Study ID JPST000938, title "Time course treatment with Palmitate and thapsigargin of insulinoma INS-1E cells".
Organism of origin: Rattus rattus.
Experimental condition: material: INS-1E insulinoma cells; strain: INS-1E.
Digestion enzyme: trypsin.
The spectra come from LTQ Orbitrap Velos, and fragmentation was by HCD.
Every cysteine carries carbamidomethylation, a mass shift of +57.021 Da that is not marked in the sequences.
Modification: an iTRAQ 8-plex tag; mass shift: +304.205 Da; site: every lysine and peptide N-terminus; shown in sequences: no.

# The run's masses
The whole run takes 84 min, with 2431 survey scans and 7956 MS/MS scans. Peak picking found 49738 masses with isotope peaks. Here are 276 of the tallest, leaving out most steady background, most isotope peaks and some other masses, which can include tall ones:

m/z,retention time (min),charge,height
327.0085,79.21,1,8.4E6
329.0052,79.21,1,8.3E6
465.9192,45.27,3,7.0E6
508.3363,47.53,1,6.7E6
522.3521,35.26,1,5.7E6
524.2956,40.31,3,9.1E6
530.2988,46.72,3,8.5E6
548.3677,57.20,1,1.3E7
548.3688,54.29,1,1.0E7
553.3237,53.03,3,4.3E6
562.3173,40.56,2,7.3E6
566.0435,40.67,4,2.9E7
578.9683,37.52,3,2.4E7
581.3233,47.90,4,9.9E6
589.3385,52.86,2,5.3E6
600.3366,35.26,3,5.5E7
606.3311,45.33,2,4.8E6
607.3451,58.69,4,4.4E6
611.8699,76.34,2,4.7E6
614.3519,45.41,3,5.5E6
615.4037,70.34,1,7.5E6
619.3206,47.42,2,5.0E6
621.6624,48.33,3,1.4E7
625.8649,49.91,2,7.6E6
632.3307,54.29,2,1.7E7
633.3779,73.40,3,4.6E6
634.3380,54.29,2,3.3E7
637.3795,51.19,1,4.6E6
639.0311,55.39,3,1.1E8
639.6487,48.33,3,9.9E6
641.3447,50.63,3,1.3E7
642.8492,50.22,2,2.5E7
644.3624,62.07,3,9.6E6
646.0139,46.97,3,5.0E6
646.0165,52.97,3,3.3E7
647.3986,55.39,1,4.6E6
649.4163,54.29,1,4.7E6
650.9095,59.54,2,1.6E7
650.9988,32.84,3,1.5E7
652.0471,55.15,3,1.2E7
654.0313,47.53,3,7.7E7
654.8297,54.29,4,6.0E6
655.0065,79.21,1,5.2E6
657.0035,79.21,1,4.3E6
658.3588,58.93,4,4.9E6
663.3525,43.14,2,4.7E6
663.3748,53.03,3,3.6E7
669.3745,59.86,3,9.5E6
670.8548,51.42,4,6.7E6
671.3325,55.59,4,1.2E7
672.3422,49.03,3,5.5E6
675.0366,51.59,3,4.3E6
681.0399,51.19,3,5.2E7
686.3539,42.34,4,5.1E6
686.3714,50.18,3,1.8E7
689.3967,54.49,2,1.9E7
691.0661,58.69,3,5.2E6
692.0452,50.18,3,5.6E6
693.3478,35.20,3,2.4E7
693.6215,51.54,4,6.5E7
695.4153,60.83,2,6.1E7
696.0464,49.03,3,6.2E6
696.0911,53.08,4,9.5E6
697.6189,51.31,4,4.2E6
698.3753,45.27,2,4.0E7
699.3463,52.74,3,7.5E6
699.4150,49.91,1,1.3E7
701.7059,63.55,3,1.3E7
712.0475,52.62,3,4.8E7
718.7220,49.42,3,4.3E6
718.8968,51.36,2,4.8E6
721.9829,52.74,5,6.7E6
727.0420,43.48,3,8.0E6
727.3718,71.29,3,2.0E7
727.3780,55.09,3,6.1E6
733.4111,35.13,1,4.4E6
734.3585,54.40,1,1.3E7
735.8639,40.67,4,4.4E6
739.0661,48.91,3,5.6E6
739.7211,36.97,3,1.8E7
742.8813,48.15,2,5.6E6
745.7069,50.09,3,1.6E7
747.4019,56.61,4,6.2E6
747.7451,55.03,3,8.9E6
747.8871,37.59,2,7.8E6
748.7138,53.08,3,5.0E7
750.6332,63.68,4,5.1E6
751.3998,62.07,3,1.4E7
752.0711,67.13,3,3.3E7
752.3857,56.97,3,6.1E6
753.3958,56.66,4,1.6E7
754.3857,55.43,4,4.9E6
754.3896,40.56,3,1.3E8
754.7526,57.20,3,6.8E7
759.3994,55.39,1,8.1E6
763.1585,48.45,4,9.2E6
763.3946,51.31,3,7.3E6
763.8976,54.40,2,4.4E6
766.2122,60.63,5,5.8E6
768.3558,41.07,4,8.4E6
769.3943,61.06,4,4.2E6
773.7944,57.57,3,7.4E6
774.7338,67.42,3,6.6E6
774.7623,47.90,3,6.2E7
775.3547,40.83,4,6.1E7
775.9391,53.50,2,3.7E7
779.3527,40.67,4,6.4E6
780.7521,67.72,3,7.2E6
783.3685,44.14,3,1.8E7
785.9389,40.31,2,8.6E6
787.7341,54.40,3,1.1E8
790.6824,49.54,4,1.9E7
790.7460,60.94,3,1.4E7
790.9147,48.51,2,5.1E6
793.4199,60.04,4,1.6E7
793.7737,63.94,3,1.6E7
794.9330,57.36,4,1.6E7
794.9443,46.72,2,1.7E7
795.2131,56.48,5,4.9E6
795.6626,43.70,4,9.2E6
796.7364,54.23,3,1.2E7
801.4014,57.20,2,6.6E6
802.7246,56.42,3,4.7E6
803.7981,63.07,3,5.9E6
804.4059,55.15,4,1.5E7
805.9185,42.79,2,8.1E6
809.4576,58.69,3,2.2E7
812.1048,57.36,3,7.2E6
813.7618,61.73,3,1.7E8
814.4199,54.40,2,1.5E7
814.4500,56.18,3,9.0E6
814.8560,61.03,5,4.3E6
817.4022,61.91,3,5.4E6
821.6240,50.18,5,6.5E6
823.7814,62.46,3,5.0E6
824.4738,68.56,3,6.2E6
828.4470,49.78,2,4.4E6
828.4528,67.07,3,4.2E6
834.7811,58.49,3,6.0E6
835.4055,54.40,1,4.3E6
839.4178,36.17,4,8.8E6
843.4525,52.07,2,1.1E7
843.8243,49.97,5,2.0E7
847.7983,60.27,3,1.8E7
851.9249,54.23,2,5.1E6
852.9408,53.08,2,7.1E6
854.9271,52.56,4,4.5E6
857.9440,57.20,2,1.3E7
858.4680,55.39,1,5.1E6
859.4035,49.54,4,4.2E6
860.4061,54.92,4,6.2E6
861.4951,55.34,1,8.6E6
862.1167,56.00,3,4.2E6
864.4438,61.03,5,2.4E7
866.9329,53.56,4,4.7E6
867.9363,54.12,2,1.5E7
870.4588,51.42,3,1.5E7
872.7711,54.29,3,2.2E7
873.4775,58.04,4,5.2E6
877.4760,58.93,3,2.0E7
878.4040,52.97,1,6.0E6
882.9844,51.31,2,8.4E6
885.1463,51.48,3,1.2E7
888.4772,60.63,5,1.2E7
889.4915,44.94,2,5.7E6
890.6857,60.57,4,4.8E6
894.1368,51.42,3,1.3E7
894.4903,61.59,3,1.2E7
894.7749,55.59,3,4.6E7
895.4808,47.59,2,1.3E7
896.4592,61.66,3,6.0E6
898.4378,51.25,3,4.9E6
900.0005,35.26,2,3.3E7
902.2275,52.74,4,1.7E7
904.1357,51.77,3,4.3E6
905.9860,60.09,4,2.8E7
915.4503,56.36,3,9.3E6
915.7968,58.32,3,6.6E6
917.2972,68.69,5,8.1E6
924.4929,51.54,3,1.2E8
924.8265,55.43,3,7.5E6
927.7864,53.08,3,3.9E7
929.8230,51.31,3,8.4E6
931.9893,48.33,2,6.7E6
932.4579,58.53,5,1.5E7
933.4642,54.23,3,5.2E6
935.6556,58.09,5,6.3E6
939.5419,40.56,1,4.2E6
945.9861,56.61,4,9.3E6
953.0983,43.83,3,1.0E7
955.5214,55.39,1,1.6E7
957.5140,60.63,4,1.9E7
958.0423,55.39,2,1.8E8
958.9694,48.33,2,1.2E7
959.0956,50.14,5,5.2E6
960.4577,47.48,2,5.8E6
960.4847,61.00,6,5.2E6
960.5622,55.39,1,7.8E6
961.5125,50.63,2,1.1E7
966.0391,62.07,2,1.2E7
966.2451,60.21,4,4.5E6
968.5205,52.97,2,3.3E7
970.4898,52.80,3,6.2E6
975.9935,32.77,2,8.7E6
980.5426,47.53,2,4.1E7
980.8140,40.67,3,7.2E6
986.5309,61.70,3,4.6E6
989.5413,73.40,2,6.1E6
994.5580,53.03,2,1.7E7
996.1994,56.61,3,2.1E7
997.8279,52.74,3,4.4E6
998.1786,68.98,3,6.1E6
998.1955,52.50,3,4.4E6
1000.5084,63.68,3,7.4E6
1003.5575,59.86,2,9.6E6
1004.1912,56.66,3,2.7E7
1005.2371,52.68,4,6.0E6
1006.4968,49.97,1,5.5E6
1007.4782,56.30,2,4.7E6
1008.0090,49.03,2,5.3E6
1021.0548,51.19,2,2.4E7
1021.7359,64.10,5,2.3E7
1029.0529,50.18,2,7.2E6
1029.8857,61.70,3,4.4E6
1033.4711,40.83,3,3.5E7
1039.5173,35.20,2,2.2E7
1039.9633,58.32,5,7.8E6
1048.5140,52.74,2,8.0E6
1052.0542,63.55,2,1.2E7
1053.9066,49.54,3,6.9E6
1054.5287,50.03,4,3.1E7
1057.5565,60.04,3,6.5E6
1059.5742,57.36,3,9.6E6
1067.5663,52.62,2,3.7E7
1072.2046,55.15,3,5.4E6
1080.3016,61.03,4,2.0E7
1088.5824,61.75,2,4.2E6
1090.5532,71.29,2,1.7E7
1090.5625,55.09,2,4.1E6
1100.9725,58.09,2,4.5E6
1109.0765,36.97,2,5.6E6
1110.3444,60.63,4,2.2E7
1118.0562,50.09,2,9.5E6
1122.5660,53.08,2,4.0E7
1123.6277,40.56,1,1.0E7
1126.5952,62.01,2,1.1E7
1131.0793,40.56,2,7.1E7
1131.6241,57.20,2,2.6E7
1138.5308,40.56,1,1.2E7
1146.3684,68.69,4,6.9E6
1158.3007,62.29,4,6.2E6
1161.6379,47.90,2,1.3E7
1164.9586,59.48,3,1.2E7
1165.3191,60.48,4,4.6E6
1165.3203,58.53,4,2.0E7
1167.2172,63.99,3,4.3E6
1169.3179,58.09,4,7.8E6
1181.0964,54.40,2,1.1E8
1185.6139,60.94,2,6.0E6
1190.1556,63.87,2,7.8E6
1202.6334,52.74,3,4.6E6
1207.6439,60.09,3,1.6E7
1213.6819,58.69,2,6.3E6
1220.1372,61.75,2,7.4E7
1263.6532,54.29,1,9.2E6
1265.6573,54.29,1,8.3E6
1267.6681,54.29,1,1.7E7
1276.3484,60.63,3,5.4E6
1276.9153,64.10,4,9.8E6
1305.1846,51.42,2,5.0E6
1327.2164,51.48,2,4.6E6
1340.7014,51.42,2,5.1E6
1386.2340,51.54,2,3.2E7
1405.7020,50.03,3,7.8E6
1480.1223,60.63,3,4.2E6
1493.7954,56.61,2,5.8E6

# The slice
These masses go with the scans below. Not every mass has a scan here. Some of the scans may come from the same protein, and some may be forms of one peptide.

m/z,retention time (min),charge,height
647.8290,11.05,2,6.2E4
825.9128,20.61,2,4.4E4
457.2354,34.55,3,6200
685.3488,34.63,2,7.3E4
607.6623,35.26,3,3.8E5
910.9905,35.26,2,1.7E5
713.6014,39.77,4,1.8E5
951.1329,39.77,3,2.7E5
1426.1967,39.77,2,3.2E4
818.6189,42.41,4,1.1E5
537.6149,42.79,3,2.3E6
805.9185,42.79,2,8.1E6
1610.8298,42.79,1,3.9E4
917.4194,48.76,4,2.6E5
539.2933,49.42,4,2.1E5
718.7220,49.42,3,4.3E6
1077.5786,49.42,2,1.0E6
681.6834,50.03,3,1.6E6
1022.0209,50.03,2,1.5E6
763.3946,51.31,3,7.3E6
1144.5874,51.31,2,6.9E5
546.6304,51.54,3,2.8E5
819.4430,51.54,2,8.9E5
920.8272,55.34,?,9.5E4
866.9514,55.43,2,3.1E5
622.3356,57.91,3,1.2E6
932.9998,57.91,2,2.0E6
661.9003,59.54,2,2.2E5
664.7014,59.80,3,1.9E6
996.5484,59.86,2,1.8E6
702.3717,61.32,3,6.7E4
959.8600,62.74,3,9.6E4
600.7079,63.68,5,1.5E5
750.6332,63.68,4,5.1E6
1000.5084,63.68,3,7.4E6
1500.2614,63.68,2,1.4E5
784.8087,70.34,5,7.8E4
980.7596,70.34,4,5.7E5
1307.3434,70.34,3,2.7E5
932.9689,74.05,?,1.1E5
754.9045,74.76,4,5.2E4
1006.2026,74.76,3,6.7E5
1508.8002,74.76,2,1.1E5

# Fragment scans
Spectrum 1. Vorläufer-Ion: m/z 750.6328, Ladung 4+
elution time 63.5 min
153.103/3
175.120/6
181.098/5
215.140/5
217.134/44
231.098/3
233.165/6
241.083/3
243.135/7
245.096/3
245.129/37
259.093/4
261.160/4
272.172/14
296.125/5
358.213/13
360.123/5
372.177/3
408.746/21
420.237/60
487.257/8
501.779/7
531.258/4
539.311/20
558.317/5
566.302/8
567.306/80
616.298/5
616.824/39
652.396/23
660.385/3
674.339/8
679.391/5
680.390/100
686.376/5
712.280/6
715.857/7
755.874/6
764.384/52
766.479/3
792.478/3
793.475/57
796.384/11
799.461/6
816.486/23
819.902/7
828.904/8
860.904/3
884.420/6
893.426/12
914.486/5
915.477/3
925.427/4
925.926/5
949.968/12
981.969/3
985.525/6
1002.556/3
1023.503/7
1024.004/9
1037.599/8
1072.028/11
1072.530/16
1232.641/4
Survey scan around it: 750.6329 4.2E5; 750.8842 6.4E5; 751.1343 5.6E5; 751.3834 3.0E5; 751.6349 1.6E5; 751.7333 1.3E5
Assigned peaks: y1 +R = 175.12 | y2 +P = 272.17 | y6 = 816.49 | y6(2+) = 408.75 | y8 +AD = 1002.56 | y8(2+) = 501.78 | y9(2+) +E = 566.30 | y10 +T = 1232.64 | y10(2+) = 616.82 | y11(2+) +D = 674.34 | y13(2+) +PM[+15.9949] = 796.38 | y13(3+) = 531.26 | y14(2+) +E = 860.90 | y15(2+) +E = 925.43 | y16(2+) +L = 981.97 | b1 +D = 420.24 | b2 +F = 567.31 | b3 +L = 680.39 | b4 +L = 793.48 | b6 +PF = 1037.60 | y4-NH3 = 558.32 | y5-NH3 = 686.38 | y6-NH3 = 799.46 | y7-NH3 = 914.49 | y8-NH3 = 985.53 | y13-CH4SO(2+) = 764.38 | y14-CH4SO(2+) = 828.90 | y15-CH4SO(2+) = 893.43 | y16-CH4SO(2+) = 949.97 | a2 = 539.31 | a3 = 652.40 | int LE-CO = 215.14 | int PF-CO = 217.13 | int TE = 231.10 | int FL-CO = 233.17 | int EE-H2O = 241.08 | int LE = 243.14 | int PM[+15.9949] = 245.10 | int PF = 245.13 | int EE = 259.09 | int FL = 261.16 | int LPF = 358.21 | int PM[+15.9949]D = 360.12 | int LEE = 372.18 | int PFLE = 487.26 | int PFLEE = 616.30 | y7-NH3 iso1 = 915.48 | y15(2+) iso1 = 925.93
Best hit: DFLLPFLEEPM[+15.9949]DTEADLQFRPR
Conf.: confident, 99%
Could also be: none in contention

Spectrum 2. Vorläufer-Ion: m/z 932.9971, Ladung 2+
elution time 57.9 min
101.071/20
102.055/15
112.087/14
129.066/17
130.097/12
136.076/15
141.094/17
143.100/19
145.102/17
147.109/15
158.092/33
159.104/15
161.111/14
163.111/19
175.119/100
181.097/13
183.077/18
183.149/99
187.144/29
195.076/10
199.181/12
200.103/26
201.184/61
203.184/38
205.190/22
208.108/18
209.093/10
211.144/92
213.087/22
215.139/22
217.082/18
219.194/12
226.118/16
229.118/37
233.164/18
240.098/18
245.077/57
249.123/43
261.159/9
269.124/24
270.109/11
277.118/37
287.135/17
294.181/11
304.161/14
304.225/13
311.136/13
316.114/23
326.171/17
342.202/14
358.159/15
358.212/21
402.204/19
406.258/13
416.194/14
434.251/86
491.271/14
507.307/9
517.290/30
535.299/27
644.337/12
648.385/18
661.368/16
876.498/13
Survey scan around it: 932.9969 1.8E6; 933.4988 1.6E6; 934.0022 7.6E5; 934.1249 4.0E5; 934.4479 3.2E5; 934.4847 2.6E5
Assigned peaks: y1 +R = 175.12 | y2 +E = 304.16 | y5 +PLF = 661.37 | b1 +E = 434.25 | b2 +T = 535.30 | b3 +L = 648.39 | b5 +LD = 876.50 | y1-NH3 = 158.09 | y2-NH3 = 287.14 | y5-NH3 = 644.34 | b2-H2O = 517.29 | a1 = 406.26 | a2 = 507.31 | int DEA = 316.11 | int LLD = 342.20 | int LDE = 358.16 | int PLF = 358.21 | immonium Q = 101.07 | immonium E = 102.06 | immonium R-NH3 = 112.09
Best hit: ETLLDEAQPLFER
Conf.: confident, 99%
Could also be: none in contention

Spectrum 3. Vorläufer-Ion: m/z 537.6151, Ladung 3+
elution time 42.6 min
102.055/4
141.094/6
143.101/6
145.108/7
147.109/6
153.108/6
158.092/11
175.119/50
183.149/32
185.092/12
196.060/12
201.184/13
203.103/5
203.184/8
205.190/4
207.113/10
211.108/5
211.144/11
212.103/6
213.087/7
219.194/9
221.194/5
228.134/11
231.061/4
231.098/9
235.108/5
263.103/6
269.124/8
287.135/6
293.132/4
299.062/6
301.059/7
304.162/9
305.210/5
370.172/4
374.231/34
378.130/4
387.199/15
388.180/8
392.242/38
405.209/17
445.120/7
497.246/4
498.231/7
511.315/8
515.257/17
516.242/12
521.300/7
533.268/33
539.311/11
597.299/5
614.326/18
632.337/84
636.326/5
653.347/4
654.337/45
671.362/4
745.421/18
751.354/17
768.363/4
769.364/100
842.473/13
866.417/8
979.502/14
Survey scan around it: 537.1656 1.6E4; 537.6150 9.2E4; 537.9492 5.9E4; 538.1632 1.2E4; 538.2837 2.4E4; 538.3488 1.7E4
Assigned peaks: y1 +R = 175.12 | y2 +E = 304.16 | y3 +T = 405.21 | y4 +Q = 533.27 | y5 +V = 632.34 | y6 +I = 745.42 | y7 +P = 842.47 | b1 +S = 392.24 | b2 +F = 539.31 | b3 +D = 654.34 | b4 +D = 769.36 | b5 +P = 866.42 | b6 +I = 979.50 | y1-NH3 = 158.09 | y2-NH3 = 287.14 | y3-H2O = 387.20 | y3-NH3 = 388.18 | y4-H2O = 515.26 | y4-NH3 = 516.24 | y5-H2O = 614.33 | b2-H2O = 521.30 | b3-H2O = 636.33 | b4-H2O = 751.35 | a2 = 511.32 | int PI-CO = 183.15 | int DP-CO = 185.09 | int TE-CO = 203.10 | int PI = 211.14 | int DP = 213.09 | int VQ = 228.13 | int DD = 231.06 | int TE = 231.10 | int FD-CO = 235.11 | int FD = 263.10 | int FDD = 378.13 | immonium E = 102.06 | tag ion = 305.21
Best hit: SFDDPIVQTER
Conf.: confident, 99%
Could also be: none in contention

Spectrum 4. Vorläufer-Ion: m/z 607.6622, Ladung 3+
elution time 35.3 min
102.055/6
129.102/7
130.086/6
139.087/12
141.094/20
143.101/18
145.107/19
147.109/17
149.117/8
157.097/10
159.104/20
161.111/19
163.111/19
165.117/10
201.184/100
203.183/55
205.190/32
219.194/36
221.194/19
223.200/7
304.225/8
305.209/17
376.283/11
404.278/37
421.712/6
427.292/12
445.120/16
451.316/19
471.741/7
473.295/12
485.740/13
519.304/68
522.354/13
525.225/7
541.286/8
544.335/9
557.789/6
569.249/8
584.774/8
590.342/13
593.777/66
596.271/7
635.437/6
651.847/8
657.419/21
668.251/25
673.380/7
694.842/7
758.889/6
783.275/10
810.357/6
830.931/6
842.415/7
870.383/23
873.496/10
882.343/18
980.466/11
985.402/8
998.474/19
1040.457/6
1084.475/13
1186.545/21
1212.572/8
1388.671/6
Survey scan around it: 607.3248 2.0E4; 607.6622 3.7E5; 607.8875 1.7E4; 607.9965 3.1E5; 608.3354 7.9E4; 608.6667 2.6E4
Assigned peaks: y1 +K = 451.32 | y2 +A = 522.35 | y3 +L = 635.44 | y5 +TD[+21.9819] = 873.50 | y9(2+) = 651.85 | b1 +V = 404.28 | b2 +D = 519.30 | b3 +A = 590.34 | b8 = 1186.55 | b4-H2O = 673.38 | a1 = 376.28 | immonium E = 102.06 | tag ion = 305.21
Best hit: VDATEQTDLAK with a sodium ion in place of a proton (+21.982 Da) (unlocalised)
Conf.: probable, 90%
Could also be: none in contention

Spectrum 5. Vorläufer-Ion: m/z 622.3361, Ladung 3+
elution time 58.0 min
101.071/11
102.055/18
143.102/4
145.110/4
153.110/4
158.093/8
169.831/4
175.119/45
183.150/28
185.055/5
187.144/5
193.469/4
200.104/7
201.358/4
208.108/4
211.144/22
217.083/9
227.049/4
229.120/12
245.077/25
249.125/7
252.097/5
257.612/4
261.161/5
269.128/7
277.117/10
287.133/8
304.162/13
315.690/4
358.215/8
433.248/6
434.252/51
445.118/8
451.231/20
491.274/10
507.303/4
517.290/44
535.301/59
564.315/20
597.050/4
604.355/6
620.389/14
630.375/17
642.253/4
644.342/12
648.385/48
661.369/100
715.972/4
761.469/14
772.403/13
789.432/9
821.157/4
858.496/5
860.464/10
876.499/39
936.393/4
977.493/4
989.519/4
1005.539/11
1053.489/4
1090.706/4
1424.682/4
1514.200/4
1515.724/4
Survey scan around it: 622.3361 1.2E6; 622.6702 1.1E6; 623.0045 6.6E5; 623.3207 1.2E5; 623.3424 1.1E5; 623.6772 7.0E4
Same neutral mass as scan 2, in a different charge state and at about the same time. Recurring here: that scan's b1, b2, b3, b5, y1, y2 and y5.
Assigned peaks: y1 +R = 175.12 | y2 +E = 304.16 | y3 +F = 451.23 | y4 +L = 564.32 | y5 +P = 661.37 | y6 +Q = 789.43 | y7 +A = 860.46 | y8 +E = 989.52 | b1 +E = 434.25 | b2 +T = 535.30 | b3 +L = 648.39 | b4 +L = 761.47 | b5 +D = 876.50 | b6 +E = 1005.54 | y1-NH3 = 158.09 | y2-NH3 = 287.13 | y5-NH3 = 644.34 | y6-NH3 = 772.40 | b2-H2O = 517.29 | b3-H2O = 630.38 | b5-H2O = 858.50 | a2 = 507.30 | a3 = 620.39 | int PL-CO = 183.15 | int AQ = 200.10 | int PL = 211.14 | int DE-CO = 217.08 | int LD = 229.12 | int DE = 245.08 | int FE-CO = 249.13 | int LF = 261.16 | int FE = 277.12 | int PLF = 358.22 | immonium Q = 101.07 | immonium E = 102.06
Best hit: ETLLDEAQPLFER
Conf.: confident, 99%
Could also be: none in contention

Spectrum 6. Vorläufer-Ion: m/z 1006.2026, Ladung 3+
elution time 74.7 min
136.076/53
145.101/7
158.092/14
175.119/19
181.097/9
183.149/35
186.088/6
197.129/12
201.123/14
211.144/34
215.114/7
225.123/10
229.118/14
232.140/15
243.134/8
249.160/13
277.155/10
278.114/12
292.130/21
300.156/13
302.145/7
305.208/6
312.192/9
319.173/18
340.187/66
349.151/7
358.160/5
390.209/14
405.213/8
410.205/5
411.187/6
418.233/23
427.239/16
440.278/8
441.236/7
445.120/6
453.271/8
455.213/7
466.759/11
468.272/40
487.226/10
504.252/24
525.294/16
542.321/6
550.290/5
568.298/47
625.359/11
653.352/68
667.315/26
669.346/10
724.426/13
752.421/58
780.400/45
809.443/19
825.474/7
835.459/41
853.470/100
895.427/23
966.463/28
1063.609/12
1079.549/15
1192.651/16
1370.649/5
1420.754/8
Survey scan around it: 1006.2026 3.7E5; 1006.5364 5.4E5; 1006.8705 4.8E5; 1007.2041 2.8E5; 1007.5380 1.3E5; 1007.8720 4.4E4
Assigned peaks: y1 +R = 175.12 | y2 +G = 232.14 | y3 +S = 319.17 | y4 +A = 390.21 | y5 +N = 504.25 | y6 +Y = 667.32 | y7 +L = 780.40 | y8 +D = 895.43 | y9 +A = 966.46 | y10 +L = 1079.55 | b1 +Y = 468.27 | b2 +G = 525.29 | b3 +Q = 653.35 | b4 +V = 752.42 | b5 +T = 853.47 | b7 +PL = 1063.61 | b8 +E = 1192.65 | b10 +ID = 1420.75 | y1-NH3 = 158.09 | y2-NH3 = 215.11 | y3-NH3 = 302.15 | y5-NH3 = 487.23 | b5-H2O = 835.46 | a1 = 440.28 | a3 = 625.36 | a4 = 724.43 | a5 = 825.47 | int PL-CO = 183.15 | int GQ = 186.09 | int VT = 201.12 | int PL = 211.14 | int LE-H2O = 225.12 | int ID = 229.12 | int LE = 243.13 | int LY-CO = 249.16 | int LY = 277.16 | int YN = 278.11 | int YQ = 292.13 | int LAD = 300.16 | int TPL = 312.19 | int PLE = 340.19 | int YNA = 349.15 | int EID = 358.16 | int LYQ = 405.21 | int TPLE = 441.24 | int PLEI = 453.27 | int PLEID = 568.30 | immonium Y = 136.08 | tag ion = 305.21
Best hit: YGQVTPLEIDILYQLADLYNASGR
Conf.: confident, 99%
Could also be: none in contention

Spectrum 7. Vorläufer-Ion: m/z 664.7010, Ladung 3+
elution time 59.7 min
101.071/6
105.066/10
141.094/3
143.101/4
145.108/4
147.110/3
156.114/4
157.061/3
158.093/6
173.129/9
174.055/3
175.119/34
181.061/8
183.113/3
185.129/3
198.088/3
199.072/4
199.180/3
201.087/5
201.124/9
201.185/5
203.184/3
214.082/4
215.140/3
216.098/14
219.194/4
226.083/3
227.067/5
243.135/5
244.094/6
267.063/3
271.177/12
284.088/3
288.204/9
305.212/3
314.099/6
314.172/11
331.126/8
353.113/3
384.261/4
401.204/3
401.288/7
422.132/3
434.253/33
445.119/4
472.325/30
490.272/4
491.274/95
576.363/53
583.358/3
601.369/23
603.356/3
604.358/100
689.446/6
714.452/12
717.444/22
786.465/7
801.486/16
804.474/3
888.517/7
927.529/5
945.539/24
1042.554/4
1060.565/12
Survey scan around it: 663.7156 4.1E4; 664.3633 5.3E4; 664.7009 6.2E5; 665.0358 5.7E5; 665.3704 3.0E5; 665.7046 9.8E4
Assigned peaks: y1 +R = 175.12 | y2 +L = 288.20 | y3 +L = 401.29 | y4 +A = 472.33 | y5 +E = 601.37 | y6 +L = 714.45 | y7 +S = 801.49 | y8 +S = 888.52 | y9 +G = 945.54 | y10 +D = 1060.57 | b1 +E = 434.25 | b2 +G = 491.27 | b3 +L = 604.36 | b4 +I = 717.44 | b5 +S = 804.47 | y1-NH3 = 158.09 | y2-NH3 = 271.18 | y3-NH3 = 384.26 | y5-H2O = 583.36 | y9-H2O = 927.53 | y10-H2O = 1042.55 | b5-H2O = 786.47 | a3 = 576.36 | a4 = 689.45 | int IS-CO = 173.13 | int IS-H2O = 183.11 | int AL = 185.13 | int SQ-H2O = 198.09 | int EA = 201.09 | int IS = 201.12 | int LE-CO = 215.14 | int SQ = 216.10 | int LE = 243.14 | int QD = 244.09 | int LEA = 314.17 | int SQD = 331.13 | int SLEA = 401.20 | immonium Q = 101.07 | tag ion = 305.21
Best hit: EGLISQDGSSLEALLR
Conf.: confident, 99%
Could also be: none in contention

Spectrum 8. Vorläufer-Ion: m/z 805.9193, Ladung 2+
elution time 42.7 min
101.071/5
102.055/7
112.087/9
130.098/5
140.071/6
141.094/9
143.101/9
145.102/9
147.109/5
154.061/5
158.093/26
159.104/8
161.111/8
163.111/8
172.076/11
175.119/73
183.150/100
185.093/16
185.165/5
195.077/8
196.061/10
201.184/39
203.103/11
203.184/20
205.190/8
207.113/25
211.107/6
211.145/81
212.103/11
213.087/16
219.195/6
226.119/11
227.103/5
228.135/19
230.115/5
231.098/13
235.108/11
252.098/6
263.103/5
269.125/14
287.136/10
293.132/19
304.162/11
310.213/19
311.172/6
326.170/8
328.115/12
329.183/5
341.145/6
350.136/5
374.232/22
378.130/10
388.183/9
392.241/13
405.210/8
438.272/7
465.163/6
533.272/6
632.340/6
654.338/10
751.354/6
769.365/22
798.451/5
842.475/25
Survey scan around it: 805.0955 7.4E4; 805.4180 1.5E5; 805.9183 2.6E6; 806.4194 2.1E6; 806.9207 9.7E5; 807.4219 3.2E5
The same neutral mass as scan 3, at another charge and at about the same time. Recurring here: scan 3's b3, b4, y1, y2, y3, y4, y5 and y7.
Assigned peaks: y1 +R = 175.12 | y2 +E = 304.16 | y3 +T = 405.21 | y4 +Q = 533.27 | y5 +V = 632.34 | y7 +PI = 842.48 | b1 +S = 392.24 | b3 +FD = 654.34 | b4 +D = 769.37 | y1-NH3 = 158.09 | y2-NH3 = 287.14 | y3-NH3 = 388.18 | b4-H2O = 751.35 | int PIV = 310.21 | int VQT-H2O = 311.17 | int DPI = 326.17 | int DDP = 328.12 | int VQT = 329.18 | int FDD = 378.13 | int PIVQ = 438.27 | immonium Q = 101.07 | immonium E = 102.06 | immonium R-NH3 = 112.09
Best hit: SFDDPIVQTER
Conf.: confident, 99%
Could also be: none in contention

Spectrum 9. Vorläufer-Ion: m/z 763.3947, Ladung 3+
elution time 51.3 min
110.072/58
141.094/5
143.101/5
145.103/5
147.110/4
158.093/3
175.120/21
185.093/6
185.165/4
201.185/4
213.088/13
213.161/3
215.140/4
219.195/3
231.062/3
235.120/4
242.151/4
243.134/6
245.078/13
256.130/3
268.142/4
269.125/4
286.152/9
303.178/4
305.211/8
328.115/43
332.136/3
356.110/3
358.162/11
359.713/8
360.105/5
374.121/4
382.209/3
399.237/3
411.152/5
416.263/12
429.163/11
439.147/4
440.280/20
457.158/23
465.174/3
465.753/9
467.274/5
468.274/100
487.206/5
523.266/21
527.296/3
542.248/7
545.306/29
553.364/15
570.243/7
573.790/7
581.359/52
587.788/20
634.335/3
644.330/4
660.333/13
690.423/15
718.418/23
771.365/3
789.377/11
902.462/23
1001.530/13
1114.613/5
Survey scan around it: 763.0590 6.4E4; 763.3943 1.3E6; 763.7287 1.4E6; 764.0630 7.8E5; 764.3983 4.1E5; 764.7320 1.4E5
Assigned peaks: y1 +R = 175.12 | y2 +Q = 303.18 | y3 +L = 416.26 | y4 +E = 545.31 | y5 +D = 660.33 | y6 +E = 789.38 | y7 +L = 902.46 | y8 +V = 1001.53 | y9 +L = 1114.61 | b1 +Y = 468.27 | b2 +I = 581.36 | b3 +H = 718.42 | b3(2+) = 359.71 | b5(2+) +PD = 465.75 | b6(2+) +D = 523.27 | b7(2+) +E = 587.79 | b8(2+) +L = 644.33 | y1-NH3 = 158.09 | y2-NH3 = 286.15 | y3-NH3 = 399.24 | y4-H2O = 527.30 | y6-H2O = 771.37 | a1 = 440.28 | a2 = 553.36 | a3 = 690.42 | int PD-CO = 185.09 | int LV-CO = 185.17 | int PD = 213.09 | int LV = 213.16 | int EL-CO = 215.14 | int DD = 231.06 | int HP = 235.12 | int LQ = 242.15 | int EL = 243.13 | int DE = 245.08 | int PDD = 328.12 | int EDE-H2O = 356.11 | int DEL = 358.16 | int DDE = 360.11 | int EDE = 374.12 | int PDDE = 457.16 | int HPDD = 465.17 | int LEDE = 487.21 | int PDDEL = 570.24 | immonium H = 110.07 | tag ion = 305.21
Best hit: YIHPDDELVLEDELQR
Conf.: confident, 99%
Could also be: none in contention

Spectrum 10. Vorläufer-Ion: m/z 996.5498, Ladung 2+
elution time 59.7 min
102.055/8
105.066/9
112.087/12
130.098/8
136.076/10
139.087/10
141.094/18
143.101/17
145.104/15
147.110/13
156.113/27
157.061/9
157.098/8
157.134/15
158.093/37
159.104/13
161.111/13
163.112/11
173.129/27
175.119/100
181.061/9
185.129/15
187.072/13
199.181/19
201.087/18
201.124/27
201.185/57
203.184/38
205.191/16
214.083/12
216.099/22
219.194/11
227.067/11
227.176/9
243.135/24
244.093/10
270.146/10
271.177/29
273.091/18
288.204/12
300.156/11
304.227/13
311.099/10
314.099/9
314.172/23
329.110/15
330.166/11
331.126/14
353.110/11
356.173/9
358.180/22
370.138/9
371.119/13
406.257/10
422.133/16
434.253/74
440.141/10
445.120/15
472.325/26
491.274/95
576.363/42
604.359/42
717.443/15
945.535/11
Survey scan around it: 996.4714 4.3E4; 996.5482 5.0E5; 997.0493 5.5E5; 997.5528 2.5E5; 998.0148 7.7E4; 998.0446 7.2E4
Same neutral mass as scan 7, in a different charge state and at about the same time. Recurring here: that scan's b1, b2, b3, b4, y1, y2, y4 and y9.
Assigned peaks: y1 +R = 175.12 | y2 +L = 288.20 | y4 +AL = 472.33 | y9 = 945.54 | b1 +E = 434.25 | b2 +G = 491.27 | b3 +L = 604.36 | b4 +I = 717.44 | y1-NH3 = 158.09 | y2-NH3 = 271.18 | a1 = 406.26 | a3 = 576.36 | int LEA = 314.17 | int SLE = 330.17 | int SQD = 331.13 | immonium E = 102.06 | immonium R-NH3 = 112.09
Best hit: EGLISQDGSSLEALLR
Conf.: confident, 99%
Could also be: none in contention

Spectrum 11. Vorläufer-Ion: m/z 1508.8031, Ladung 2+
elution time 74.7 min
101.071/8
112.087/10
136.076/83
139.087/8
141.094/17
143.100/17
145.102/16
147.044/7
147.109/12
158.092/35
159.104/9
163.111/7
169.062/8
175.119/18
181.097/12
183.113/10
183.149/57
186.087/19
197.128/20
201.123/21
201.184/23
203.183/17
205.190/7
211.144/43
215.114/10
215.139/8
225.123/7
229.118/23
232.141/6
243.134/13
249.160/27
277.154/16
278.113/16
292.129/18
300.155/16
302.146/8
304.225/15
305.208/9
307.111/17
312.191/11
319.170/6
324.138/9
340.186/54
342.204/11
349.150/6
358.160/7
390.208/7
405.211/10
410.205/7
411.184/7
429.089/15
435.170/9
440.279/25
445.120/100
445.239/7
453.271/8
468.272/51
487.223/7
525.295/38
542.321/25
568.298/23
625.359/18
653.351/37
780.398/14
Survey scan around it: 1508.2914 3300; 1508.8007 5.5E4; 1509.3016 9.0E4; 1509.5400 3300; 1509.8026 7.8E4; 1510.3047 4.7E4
The same neutral mass as scan 6, at another charge and at about the same time. The peaks in common include scan 6's b1, b2, b3, y1, y2, y3, y4 and y7.
Assigned peaks: y1 +R = 175.12 | y2 +G = 232.14 | y3 +S = 319.17 | y4 +A = 390.21 | y7 +LYN = 780.40 | b1 +Y = 468.27 | b2 +G = 525.30 | b3 +Q = 653.35 | y1-NH3 = 158.09 | y2-NH3 = 215.11 | y3-NH3 = 302.15 | y5-NH3 = 487.22 | a1 = 440.28 | a3 = 625.36 | int LAD = 300.16 | int TPL = 312.19 | int PLE = 340.19 | int IDI = 342.20 | int YNA = 349.15 | int EID = 358.16 | int LYQ = 405.21 | int PLEI = 453.27 | int PLEID = 568.30 | immonium Q = 101.07 | immonium R-NH3 = 112.09 | immonium Y = 136.08 | tag ion = 305.21
Best hit: YGQVTPLEIDILYQLADLYNASGR
Conf.: probable, 90%
Could also be: none in contention

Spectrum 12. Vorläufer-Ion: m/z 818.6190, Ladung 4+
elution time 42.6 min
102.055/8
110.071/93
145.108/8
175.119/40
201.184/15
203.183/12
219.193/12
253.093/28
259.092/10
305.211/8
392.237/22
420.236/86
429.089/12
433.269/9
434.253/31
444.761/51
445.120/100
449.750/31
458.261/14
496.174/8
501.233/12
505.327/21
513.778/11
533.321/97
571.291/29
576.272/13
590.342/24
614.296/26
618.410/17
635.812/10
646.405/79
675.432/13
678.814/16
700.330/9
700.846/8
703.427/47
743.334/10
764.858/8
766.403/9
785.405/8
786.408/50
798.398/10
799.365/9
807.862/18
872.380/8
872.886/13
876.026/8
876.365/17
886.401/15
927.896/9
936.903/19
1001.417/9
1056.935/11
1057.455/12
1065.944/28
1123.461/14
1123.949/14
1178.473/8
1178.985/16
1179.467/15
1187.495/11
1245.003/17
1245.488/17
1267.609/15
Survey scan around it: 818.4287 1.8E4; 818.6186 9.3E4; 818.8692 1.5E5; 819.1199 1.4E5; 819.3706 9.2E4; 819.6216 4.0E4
Assigned peaks: y1 +R = 175.12 | y6 = 576.27 | y8 +FY = 886.40 | y11(2+) +GQR = 614.30 | y12(2+) +E = 678.81 | y13(2+) +E = 743.33 | y14(2+) +E = 807.86 | y15(2+) +E = 872.38 | y16(2+) +E = 936.90 | y17(2+) +E = 1001.42 | y18(2+) +E = 1065.94 | y19(2+) +D = 1123.46 | y20(2+) +Q = 1187.50 | y21(2+) +D = 1245.00 | y22(3+) +H = 876.03 | b1 +D = 420.24 | b2 +L = 533.32 | b3 +I = 646.41 | b4(2+) +H = 392.24 | b5(2+) +D = 449.75 | b6(2+) +Q = 513.78 | b7(2+) +D = 571.29 | b8(2+) +E = 635.81 | b9(2+) +E = 700.33 | b10(2+) +E = 764.86 | y16-H2O(2+) = 927.90 | y18-H2O(2+) = 1056.94 | y20-H2O(2+) = 1178.47 | y20-NH3(2+) = 1178.99 | a2 = 505.33 | a3 = 618.41 | int HD = 253.09 | int EE = 259.09 | int HDQD = 496.17 | immonium E = 102.06 | immonium H = 110.07 | tag ion = 305.21 | y15(2+) iso1 = 872.89 | y22(3+) iso1 = 876.37 | y19(2+) iso1 = 1123.95 | y20-NH3(2+) iso1 = 1179.47 | y21(2+) iso1 = 1245.49
Best hit: DLIHDQDEEEEEEEGQRFYAGGSER
Conf.: confident, 99%
Could also be: none in contention

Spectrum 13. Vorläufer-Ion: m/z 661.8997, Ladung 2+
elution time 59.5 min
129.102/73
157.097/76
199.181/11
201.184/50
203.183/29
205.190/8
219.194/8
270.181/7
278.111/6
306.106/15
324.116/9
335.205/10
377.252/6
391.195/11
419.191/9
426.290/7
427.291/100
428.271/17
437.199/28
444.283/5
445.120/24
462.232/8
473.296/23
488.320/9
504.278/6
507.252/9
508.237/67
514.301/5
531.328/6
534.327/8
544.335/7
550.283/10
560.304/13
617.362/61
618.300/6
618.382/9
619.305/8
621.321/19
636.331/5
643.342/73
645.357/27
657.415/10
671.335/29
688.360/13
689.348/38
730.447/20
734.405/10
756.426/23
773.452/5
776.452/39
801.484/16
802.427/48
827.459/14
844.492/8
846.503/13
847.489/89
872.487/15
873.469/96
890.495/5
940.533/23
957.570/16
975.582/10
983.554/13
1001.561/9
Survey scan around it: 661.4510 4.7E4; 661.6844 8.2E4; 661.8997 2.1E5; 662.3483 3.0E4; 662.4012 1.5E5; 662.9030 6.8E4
Assigned peaks: no ion series assigned
Best hit: unknown

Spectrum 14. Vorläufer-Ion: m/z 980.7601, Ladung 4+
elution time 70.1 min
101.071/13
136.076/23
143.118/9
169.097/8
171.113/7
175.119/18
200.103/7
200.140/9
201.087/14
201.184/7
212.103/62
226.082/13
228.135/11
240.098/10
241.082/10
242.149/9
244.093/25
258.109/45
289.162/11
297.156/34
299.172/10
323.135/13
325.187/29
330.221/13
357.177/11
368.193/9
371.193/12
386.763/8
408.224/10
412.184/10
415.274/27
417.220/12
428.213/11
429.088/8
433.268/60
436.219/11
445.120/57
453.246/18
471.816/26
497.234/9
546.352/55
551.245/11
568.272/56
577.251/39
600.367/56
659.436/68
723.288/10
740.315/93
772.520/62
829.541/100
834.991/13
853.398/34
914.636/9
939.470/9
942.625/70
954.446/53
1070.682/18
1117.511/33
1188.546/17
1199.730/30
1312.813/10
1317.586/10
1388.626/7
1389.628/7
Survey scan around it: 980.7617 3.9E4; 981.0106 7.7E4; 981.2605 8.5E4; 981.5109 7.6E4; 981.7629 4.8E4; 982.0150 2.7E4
Assigned peaks: y1 +R = 175.12 | y2 +N = 289.16 | y3 +Q = 417.22 | y4 +C = 577.25 | y5 +Y = 740.32 | y6 +I = 853.40 | y7 +T = 954.45 | y8 +Y = 1117.51 | y9 +A = 1188.55 | y10 +E = 1317.59 | y11 +A = 1388.63 | b1 +Q = 433.27 | b2 +I = 546.35 | b3 +L = 659.44 | b4 +L = 772.52 | b5 +G = 829.54 | b6 +I = 942.63 | b7 +Q = 1070.68 | b8 +E = 1199.73 | b9 +L = 1312.81 | y5-NH3 = 723.29 | a6 = 914.64 | int LG-CO = 143.12 | int PA = 169.10 | int LG = 171.11 | int AQ = 200.10 | int LN-CO = 200.14 | int AE = 201.09 | int PN = 212.10 | int NE-H2O = 226.08 | int LN = 228.14 | int QE-H2O = 240.10 | int IQ = 242.15 | int NE = 244.09 | int QE = 258.11 | int PAQ = 297.16 | int GIQ = 299.17 | int PNI = 325.19 | int LNE = 357.18 | int PAQA = 368.19 | int IQE = 371.19 | int QDPA = 412.18 | int GIQE = 428.21 | int PNIQ = 453.25 | int PAQAE = 497.23 | int PNIQD = 568.27 | immonium Q = 101.07 | immonium Y = 136.08 | y11 iso1 = 1389.63
Best hit: QILLGIQELLNEPNIQDPAQAEAYTIYCQNR
Conf.: confident, 99%
Could also be: none in contention

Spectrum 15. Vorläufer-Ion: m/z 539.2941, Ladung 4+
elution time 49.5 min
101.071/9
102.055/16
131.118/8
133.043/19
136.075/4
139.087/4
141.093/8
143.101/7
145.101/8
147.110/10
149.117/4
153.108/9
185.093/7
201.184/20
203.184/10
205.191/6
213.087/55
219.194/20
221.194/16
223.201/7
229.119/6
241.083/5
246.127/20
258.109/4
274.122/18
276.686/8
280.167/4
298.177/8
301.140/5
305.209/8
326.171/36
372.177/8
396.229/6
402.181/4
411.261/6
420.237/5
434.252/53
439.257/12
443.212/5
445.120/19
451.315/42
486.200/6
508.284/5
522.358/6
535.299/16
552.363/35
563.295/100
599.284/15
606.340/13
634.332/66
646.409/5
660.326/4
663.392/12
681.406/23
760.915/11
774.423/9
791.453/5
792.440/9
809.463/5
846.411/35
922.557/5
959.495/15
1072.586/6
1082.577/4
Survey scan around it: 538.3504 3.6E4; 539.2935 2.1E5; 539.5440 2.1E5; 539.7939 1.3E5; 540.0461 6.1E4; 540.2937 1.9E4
Assigned peaks: y1 +K = 451.32 | y2 +T = 552.36 | y2(2+) = 276.69 | y3 +E = 681.41 | y4 +Q = 809.46 | y6 +CL = 1082.58 | y10(2+) = 760.92 | b1 +E = 434.25 | b2 +E = 563.30 | b3 +A = 634.33 | b5 +PD = 846.41 | b6 +I = 959.50 | b7 +L = 1072.59 | y3-H2O = 663.39 | y4-H2O = 791.45 | y4-NH3 = 792.44 | y4-H2O(2+) = 396.23 | a2 = 535.30 | a3 = 606.34 | int PD-CO = 185.09 | int PD = 213.09 | int DI = 229.12 | int LC-CO = 246.13 | int QE = 258.11 | int LC = 274.12 | int PDI = 326.17 | int CLQ = 402.18 | int PDIL = 439.26 | int PDILC = 599.28 | immonium Q = 101.07 | immonium E = 102.06 | immonium C(cam) = 133.04 | tag ion = 305.21
Best hit: EEAPDILCLQETK
Conf.: confident, 99%
Could also be: none in contention

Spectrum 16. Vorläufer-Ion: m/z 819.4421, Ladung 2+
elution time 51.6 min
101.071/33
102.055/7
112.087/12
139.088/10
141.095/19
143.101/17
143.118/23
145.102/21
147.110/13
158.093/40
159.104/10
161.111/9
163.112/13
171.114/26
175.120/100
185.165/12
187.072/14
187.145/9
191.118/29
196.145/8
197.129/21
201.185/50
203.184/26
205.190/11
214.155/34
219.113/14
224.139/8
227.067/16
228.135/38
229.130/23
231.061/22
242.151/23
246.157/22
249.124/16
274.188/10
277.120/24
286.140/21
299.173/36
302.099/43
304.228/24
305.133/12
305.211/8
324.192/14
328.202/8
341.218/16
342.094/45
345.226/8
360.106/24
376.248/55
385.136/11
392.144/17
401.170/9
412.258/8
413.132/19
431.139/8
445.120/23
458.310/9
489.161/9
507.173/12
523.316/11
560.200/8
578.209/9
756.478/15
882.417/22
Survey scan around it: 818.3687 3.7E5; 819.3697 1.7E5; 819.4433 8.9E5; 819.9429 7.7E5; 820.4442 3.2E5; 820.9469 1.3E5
Assigned peaks: y1 +R = 175.12 | y2 +A = 246.16 | y3 +V = 345.23 | y4 +L = 458.31 | y7 +AVQ = 756.48 | b1 +A = 376.25 | b2 +F = 523.32 | b5 +EDD = 882.42 | y1-NH3 = 158.09 | y2-NH3 = 229.13 | y3-NH3 = 328.20 | int DAV = 286.14 | int AVQ = 299.17 | int DDA = 302.10 | int VQL = 341.22 | int EDD-H2O = 342.09 | int EDD = 360.11 | int FED = 392.14 | int DDAV = 401.17 | int AVQL = 412.26 | int EDDA = 431.14 | int FEDD = 507.17 | immonium Q = 101.07 | immonium E = 102.06 | immonium R-NH3 = 112.09 | tag ion = 305.21
Best hit: AFEDDAVQLVAR
Conf.: confident, 99%
Could also be: none in contention

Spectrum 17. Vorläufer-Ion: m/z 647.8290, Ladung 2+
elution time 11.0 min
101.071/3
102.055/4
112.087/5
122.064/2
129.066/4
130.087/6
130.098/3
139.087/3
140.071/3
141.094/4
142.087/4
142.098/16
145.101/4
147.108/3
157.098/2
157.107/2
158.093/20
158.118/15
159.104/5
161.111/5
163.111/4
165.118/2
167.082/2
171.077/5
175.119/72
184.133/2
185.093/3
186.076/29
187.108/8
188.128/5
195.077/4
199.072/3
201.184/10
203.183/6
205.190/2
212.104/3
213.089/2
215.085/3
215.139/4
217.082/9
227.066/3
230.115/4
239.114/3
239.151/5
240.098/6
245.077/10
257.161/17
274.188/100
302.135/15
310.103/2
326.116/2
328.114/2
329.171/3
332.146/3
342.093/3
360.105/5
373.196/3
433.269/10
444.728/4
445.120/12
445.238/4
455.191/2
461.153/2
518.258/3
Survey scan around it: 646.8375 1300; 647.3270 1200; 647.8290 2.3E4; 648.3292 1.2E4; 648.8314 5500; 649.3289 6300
Assigned peaks: y1 +R = 175.12 | y2 +V = 274.19 | y4 +ED = 518.26 | b1 +Q = 433.27 | y1-H2O = 157.11 | y1-NH3 = 158.09 | y2-NH3 = 257.16 | int TD-H2O = 199.07 | int QT-H2O = 212.10 | int TD = 217.08 | int DE-H2O = 227.07 | int QT = 230.12 | int DE = 245.08 | int DED-H2O = 342.09 | int DED = 360.11 | int TDED = 461.15 | immonium Q = 101.07 | immonium E = 102.06 | immonium R-NH3 = 112.09
Best hit: QQTDEDVR
Conf.: confident, 99%
Could also be: none in contention

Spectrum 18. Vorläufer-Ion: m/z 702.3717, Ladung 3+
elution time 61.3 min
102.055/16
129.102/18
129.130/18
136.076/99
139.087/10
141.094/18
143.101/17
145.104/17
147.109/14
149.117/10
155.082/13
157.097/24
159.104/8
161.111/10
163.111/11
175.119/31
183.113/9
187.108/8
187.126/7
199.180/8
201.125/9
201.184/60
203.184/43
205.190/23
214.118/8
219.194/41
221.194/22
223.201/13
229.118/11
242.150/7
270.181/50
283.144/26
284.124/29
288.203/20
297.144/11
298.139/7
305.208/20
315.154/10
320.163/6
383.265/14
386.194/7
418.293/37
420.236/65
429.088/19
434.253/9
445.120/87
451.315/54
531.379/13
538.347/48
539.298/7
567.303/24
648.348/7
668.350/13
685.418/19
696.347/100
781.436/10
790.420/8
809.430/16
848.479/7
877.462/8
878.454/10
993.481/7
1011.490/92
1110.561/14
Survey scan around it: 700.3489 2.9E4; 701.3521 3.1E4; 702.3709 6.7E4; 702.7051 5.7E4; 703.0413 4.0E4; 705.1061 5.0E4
Assigned peaks: y1 +K = 451.32 | y2 +S = 538.35 | y3 +F = 685.42 | y4 +Y = 848.48 | b1 +D = 420.24 | b2 +F = 567.30 | b3 +E = 696.35 | b4 +L = 809.43 | b6 +SD = 1011.49 | b7 +V = 1110.56 | b5-H2O = 878.45 | b6-H2O = 993.48 | a3 = 668.35 | a4 = 781.44 | immonium E = 102.06 | immonium Y = 136.08 | tag ion = 305.21
Best hit: DFELSDVFYFSK
Conf.: confident, 99%
Could also be: none in contention

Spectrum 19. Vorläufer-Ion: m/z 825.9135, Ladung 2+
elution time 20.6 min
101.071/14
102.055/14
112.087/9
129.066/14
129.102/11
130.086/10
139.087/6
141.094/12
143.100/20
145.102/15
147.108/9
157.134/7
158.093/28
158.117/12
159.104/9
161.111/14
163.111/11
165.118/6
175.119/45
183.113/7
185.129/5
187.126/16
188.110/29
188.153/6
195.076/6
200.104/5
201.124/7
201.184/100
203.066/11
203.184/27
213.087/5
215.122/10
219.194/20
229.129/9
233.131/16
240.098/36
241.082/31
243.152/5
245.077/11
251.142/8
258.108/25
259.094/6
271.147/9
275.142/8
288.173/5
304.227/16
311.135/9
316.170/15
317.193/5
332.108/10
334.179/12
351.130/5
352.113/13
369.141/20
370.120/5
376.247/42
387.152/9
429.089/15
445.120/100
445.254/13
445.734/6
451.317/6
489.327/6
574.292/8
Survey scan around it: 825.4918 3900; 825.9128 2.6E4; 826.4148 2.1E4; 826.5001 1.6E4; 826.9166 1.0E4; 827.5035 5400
Assigned peaks: y1 +R = 175.12 | y3 +AA = 317.19 | y4 +Q = 445.25 | y5 +E = 574.29 | b1 +A = 376.25 | b2 +L = 489.33 | y1-NH3 = 158.09 | y2-NH3 = 229.13 | immonium Q = 101.07 | immonium E = 102.06 | immonium R-NH3 = 112.09
Best hit: ALSDEQEEQAAR
Conf.: confident, 99%
Could also be: none in contention

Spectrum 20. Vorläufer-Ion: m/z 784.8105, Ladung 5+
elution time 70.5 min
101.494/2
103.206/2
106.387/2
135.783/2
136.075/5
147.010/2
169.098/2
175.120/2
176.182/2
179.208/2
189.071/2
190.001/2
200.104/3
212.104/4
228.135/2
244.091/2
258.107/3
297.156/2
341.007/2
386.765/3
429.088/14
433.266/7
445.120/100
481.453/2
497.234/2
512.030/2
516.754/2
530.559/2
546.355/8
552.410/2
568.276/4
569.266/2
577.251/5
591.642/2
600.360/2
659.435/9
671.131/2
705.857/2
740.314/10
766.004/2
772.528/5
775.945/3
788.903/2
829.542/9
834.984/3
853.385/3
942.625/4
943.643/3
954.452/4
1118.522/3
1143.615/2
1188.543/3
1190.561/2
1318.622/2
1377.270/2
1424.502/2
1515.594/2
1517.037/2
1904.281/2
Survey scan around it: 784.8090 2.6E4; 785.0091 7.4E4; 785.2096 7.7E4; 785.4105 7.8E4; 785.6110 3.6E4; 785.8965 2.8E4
Same neutral mass as scan 14, at another charge and at about the same time. Shared peaks include that scan's b5, b6, y1, y4, y5, y6, y7 and y9.
Assigned peaks: y1 +R = 175.12 | y4 +CQN = 577.25 | y5 +Y = 740.31 | y6 +I = 853.39 | y7 +T = 954.45 | y9 +AY = 1188.54 | b1 +Q = 433.27 | b2 +I = 546.36 | b3 +L = 659.44 | b4 +L = 772.53 | b5 +G = 829.54 | b6 +I = 942.63 | int PAQ = 297.16 | int PAQAE = 497.23 | int PNIQD = 568.28 | immonium Y = 136.08 | b6 iso1 = 943.64
Best hit: QILLGIQELLNEPNIQDPAQAEAYTIYCQNR
Conf.: probable, 90%
Could also be: none in contention

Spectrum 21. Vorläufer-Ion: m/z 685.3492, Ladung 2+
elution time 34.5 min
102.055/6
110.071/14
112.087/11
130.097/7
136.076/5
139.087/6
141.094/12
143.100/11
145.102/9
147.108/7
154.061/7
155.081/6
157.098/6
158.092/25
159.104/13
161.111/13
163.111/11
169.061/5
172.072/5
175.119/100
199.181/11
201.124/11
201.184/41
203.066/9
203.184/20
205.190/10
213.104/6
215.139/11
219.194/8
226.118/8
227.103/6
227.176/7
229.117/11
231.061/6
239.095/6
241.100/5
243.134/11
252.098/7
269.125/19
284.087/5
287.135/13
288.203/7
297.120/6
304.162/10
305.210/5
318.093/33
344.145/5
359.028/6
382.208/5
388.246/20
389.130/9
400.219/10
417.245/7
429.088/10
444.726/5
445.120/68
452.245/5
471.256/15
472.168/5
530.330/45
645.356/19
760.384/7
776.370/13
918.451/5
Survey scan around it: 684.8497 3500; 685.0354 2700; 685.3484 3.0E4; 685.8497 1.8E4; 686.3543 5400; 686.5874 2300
Assigned peaks: y1 +R = 175.12 | y2 +E = 304.16 | y3 +L = 417.25 | y4 +L = 530.33 | y5 +D = 645.36 | y6 +D = 760.38 | y8 +AS = 918.45 | b1 +M[+15.9949] = 452.25 | y1-NH3 = 158.09 | y2-NH3 = 287.14 | y3-NH3 = 400.22 | b5-CH4SO = 776.37 | int SDD = 318.09 | int DDL = 344.15 | int ASDD = 389.13 | immonium E = 102.06 | immonium R-NH3 = 112.09 | tag ion = 305.21
Best hit: M[+15.9949]ASDDLLER
Conf.: confident, 99%
Could also be: none in contention

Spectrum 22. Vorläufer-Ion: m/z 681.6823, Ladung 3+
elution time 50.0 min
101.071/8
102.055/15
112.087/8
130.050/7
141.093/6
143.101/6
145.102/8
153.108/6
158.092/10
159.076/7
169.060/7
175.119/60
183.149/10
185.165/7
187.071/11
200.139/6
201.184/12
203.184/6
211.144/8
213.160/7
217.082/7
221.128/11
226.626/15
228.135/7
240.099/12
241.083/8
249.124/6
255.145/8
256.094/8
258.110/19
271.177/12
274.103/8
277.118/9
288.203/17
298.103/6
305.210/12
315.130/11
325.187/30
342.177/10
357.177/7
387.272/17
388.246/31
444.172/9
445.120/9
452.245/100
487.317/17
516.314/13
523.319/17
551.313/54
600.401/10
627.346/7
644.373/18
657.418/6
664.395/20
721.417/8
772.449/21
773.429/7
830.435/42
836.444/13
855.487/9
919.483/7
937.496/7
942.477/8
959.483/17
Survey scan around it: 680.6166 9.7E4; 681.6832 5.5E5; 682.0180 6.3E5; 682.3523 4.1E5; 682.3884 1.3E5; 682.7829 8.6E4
Assigned peaks: y1 +R = 175.12 | y2 +I = 288.20 | y3 +V = 387.27 | y4 +E = 516.31 | y5 +Q = 644.37 | y6 +E = 773.43 | y7 +G = 830.44 | y8 +E = 959.48 | b1 +M[+15.9949] = 452.25 | b2 +V = 551.31 | b3 +L = 664.40 | b4 +G = 721.42 | b5 +D = 836.44 | b6 +T = 937.50 | y1-NH3 = 158.09 | y2-NH3 = 271.18 | y5-NH3 = 627.35 | b2-CH4SO = 487.32 | b3-CH4SO = 600.40 | b4-CH4SO = 657.42 | b5-CH4SO = 772.45 | b6-H2O = 919.48 | a2 = 523.32 | int EG-CO = 159.08 | int EG-H2O = 169.06 | int VL-CO = 185.17 | int EG = 187.07 | int VL = 213.16 | int DT = 217.08 | int TF-CO = 221.13 | int EQ-H2O = 240.10 | int TF = 249.12 | int GDT-H2O = 256.09 | int EQ = 258.11 | int GDT = 274.10 | int FE = 277.12 | int GEQ = 315.13 | int QEV = 357.18 | int EGEQ = 444.17 | immonium Q = 101.07 | immonium E = 102.06 | immonium R-NH3 = 112.09 | tag ion = 305.21
Best hit: M[+15.9949]VLGDTFEGEQEVIR
Conf.: confident, 99%
Could also be: none in contention

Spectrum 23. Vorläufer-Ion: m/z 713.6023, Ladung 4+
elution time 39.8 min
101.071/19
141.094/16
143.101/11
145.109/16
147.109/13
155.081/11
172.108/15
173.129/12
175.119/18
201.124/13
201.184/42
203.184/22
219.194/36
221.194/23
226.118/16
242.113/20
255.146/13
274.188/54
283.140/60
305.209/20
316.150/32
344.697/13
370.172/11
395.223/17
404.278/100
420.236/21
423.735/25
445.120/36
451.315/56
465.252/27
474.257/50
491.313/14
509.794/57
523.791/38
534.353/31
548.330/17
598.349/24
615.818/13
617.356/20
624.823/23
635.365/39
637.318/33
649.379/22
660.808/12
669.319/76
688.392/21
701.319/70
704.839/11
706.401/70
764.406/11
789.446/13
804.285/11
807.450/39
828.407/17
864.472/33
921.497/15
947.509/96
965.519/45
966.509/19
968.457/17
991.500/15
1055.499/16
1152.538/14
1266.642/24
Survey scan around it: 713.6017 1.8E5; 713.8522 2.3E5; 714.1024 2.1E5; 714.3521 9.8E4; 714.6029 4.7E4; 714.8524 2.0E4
Assigned peaks: y1 +K = 451.32 | y2 +M[+15.9949] = 598.35 | y4 +DD = 828.41 | y10(2+) = 701.32 | y20(2+) = 1152.54 | b1 +V = 404.28 | b2 +S = 491.31 | b3 +G = 548.33 | b4 +S = 635.37 | b5 +A = 706.40 | b6 +T = 807.45 | b7 +G = 864.47 | b8 +T = 965.52 | b11 +VSD = 1266.64 | y2-CH4SO = 534.35 | y3-CH4SO = 649.38 | y4-CH4SO = 764.41 | y6-CH4SO = 968.46 | y7-CH4SO = 1055.50 | y10-CH4SO(2+) = 669.32 | b4-H2O = 617.36 | b5-H2O = 688.39 | b6-H2O = 789.45 | b8-H2O = 947.51 | int APG = 226.12 | int PGQ = 283.14 | int SDL = 316.15 | int PGQS = 370.17 | immonium Q = 101.07 | tag ion = 305.21 | b8 iso1 = 966.51
Best hit: VSGSATGTVSDLAPGQSGM[+15.9949]DDM[+15.9949]K
Conf.: confident, 99%
Could also be: none in contention

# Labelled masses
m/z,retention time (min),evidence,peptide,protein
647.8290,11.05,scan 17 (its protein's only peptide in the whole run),QQTDEDVR,Celf3 (rests on one peptide)
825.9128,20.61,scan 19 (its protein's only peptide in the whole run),ALSDEQEEQAAR,Phf24 (rests on one peptide)
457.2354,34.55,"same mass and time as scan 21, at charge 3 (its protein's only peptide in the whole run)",M[+15.9949]ASDDLLER,Ripk1 (rests on one peptide)
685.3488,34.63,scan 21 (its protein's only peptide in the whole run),M[+15.9949]ASDDLLER,Ripk1 (rests on one peptide)
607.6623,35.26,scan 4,VDATEQTDLAK with a sodium ion in place of a proton (+21.982 Da); the site is not settled,Pdia4
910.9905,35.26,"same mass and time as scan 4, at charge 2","VDATEQTDLAK plus a sodium ion in place of a proton (+21.982 Da), site not determined",Pdia4
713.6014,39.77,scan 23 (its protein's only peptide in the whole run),VSGSATGTVSDLAPGQSGM[+15.9949]DDM[+15.9949]K,Xab2 (rests on one peptide)
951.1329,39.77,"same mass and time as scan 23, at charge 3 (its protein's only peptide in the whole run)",VSGSATGTVSDLAPGQSGM[+15.9949]DDM[+15.9949]K,Xab2 (rests on one peptide)
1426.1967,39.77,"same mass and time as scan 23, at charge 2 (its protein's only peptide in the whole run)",VSGSATGTVSDLAPGQSGM[+15.9949]DDM[+15.9949]K,Xab2 (rests on one peptide)
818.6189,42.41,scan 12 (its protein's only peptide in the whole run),DLIHDQDEEEEEEEGQRFYAGGSER,Nsfl1c (rests on one peptide)
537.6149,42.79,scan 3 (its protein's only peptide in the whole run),SFDDPIVQTER,Hspa4l (rests on one peptide)
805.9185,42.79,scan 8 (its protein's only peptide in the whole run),SFDDPIVQTER,Hspa4l (rests on one peptide)
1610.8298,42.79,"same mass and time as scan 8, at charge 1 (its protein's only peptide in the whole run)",SFDDPIVQTER,Hspa4l (rests on one peptide)
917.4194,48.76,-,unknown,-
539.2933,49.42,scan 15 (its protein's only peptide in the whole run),EEAPDILCLQETK,Apex1 (rests on one peptide)
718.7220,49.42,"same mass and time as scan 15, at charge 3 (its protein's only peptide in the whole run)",EEAPDILCLQETK,Apex1 (rests on one peptide)
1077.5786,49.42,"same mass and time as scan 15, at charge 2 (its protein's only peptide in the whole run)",EEAPDILCLQETK,Apex1 (rests on one peptide)
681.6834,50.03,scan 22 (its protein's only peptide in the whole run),M[+15.9949]VLGDTFEGEQEVIR,Cyp20a1 (rests on one peptide)
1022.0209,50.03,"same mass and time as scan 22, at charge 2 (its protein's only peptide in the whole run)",M[+15.9949]VLGDTFEGEQEVIR,Cyp20a1 (rests on one peptide)
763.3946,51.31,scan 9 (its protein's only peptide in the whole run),YIHPDDELVLEDELQR,Pold2 (rests on one peptide)
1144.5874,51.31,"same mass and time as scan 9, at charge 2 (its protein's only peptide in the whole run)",YIHPDDELVLEDELQR,Pold2 (rests on one peptide)
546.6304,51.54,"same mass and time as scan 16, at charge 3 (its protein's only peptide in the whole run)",AFEDDAVQLVAR,Orc1 (rests on one peptide)
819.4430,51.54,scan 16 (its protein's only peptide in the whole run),AFEDDAVQLVAR,Orc1 (rests on one peptide)
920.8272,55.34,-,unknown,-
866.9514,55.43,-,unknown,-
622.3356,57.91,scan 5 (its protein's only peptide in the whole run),ETLLDEAQPLFER,Dohh (rests on one peptide)
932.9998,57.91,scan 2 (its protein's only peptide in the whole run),ETLLDEAQPLFER,Dohh (rests on one peptide)
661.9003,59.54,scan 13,unknown,-
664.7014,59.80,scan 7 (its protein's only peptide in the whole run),EGLISQDGSSLEALLR,Dpf2 (rests on one peptide)
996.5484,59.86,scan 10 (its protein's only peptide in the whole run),EGLISQDGSSLEALLR,Dpf2 (rests on one peptide)
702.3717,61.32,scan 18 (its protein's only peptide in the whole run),DFELSDVFYFSK,Gpat3 (rests on one peptide)
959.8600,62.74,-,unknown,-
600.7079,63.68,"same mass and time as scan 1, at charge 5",DFLLPFLEEPM[+15.9949]DTEADLQFRPR,Psmd3
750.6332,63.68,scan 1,DFLLPFLEEPM[+15.9949]DTEADLQFRPR,Psmd3
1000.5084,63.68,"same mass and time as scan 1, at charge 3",DFLLPFLEEPM[+15.9949]DTEADLQFRPR,Psmd3
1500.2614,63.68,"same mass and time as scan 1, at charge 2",DFLLPFLEEPM[+15.9949]DTEADLQFRPR,Psmd3
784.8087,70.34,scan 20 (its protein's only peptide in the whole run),QILLGIQELLNEPNIQDPAQAEAYTIYCQNR,Ube2i (rests on one peptide)
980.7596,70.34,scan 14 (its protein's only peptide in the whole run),QILLGIQELLNEPNIQDPAQAEAYTIYCQNR,Ube2i (rests on one peptide)
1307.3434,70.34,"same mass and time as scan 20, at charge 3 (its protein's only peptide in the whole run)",QILLGIQELLNEPNIQDPAQAEAYTIYCQNR,Ube2i (rests on one peptide)
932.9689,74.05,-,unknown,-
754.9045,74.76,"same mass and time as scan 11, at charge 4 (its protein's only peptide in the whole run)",YGQVTPLEIDILYQLADLYNASGR,Slc25a12 (rests on one peptide)
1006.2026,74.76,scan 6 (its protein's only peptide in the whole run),YGQVTPLEIDILYQLADLYNASGR,Slc25a12 (rests on one peptide)
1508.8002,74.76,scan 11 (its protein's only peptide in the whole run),YGQVTPLEIDILYQLADLYNASGR,Slc25a12 (rests on one peptide)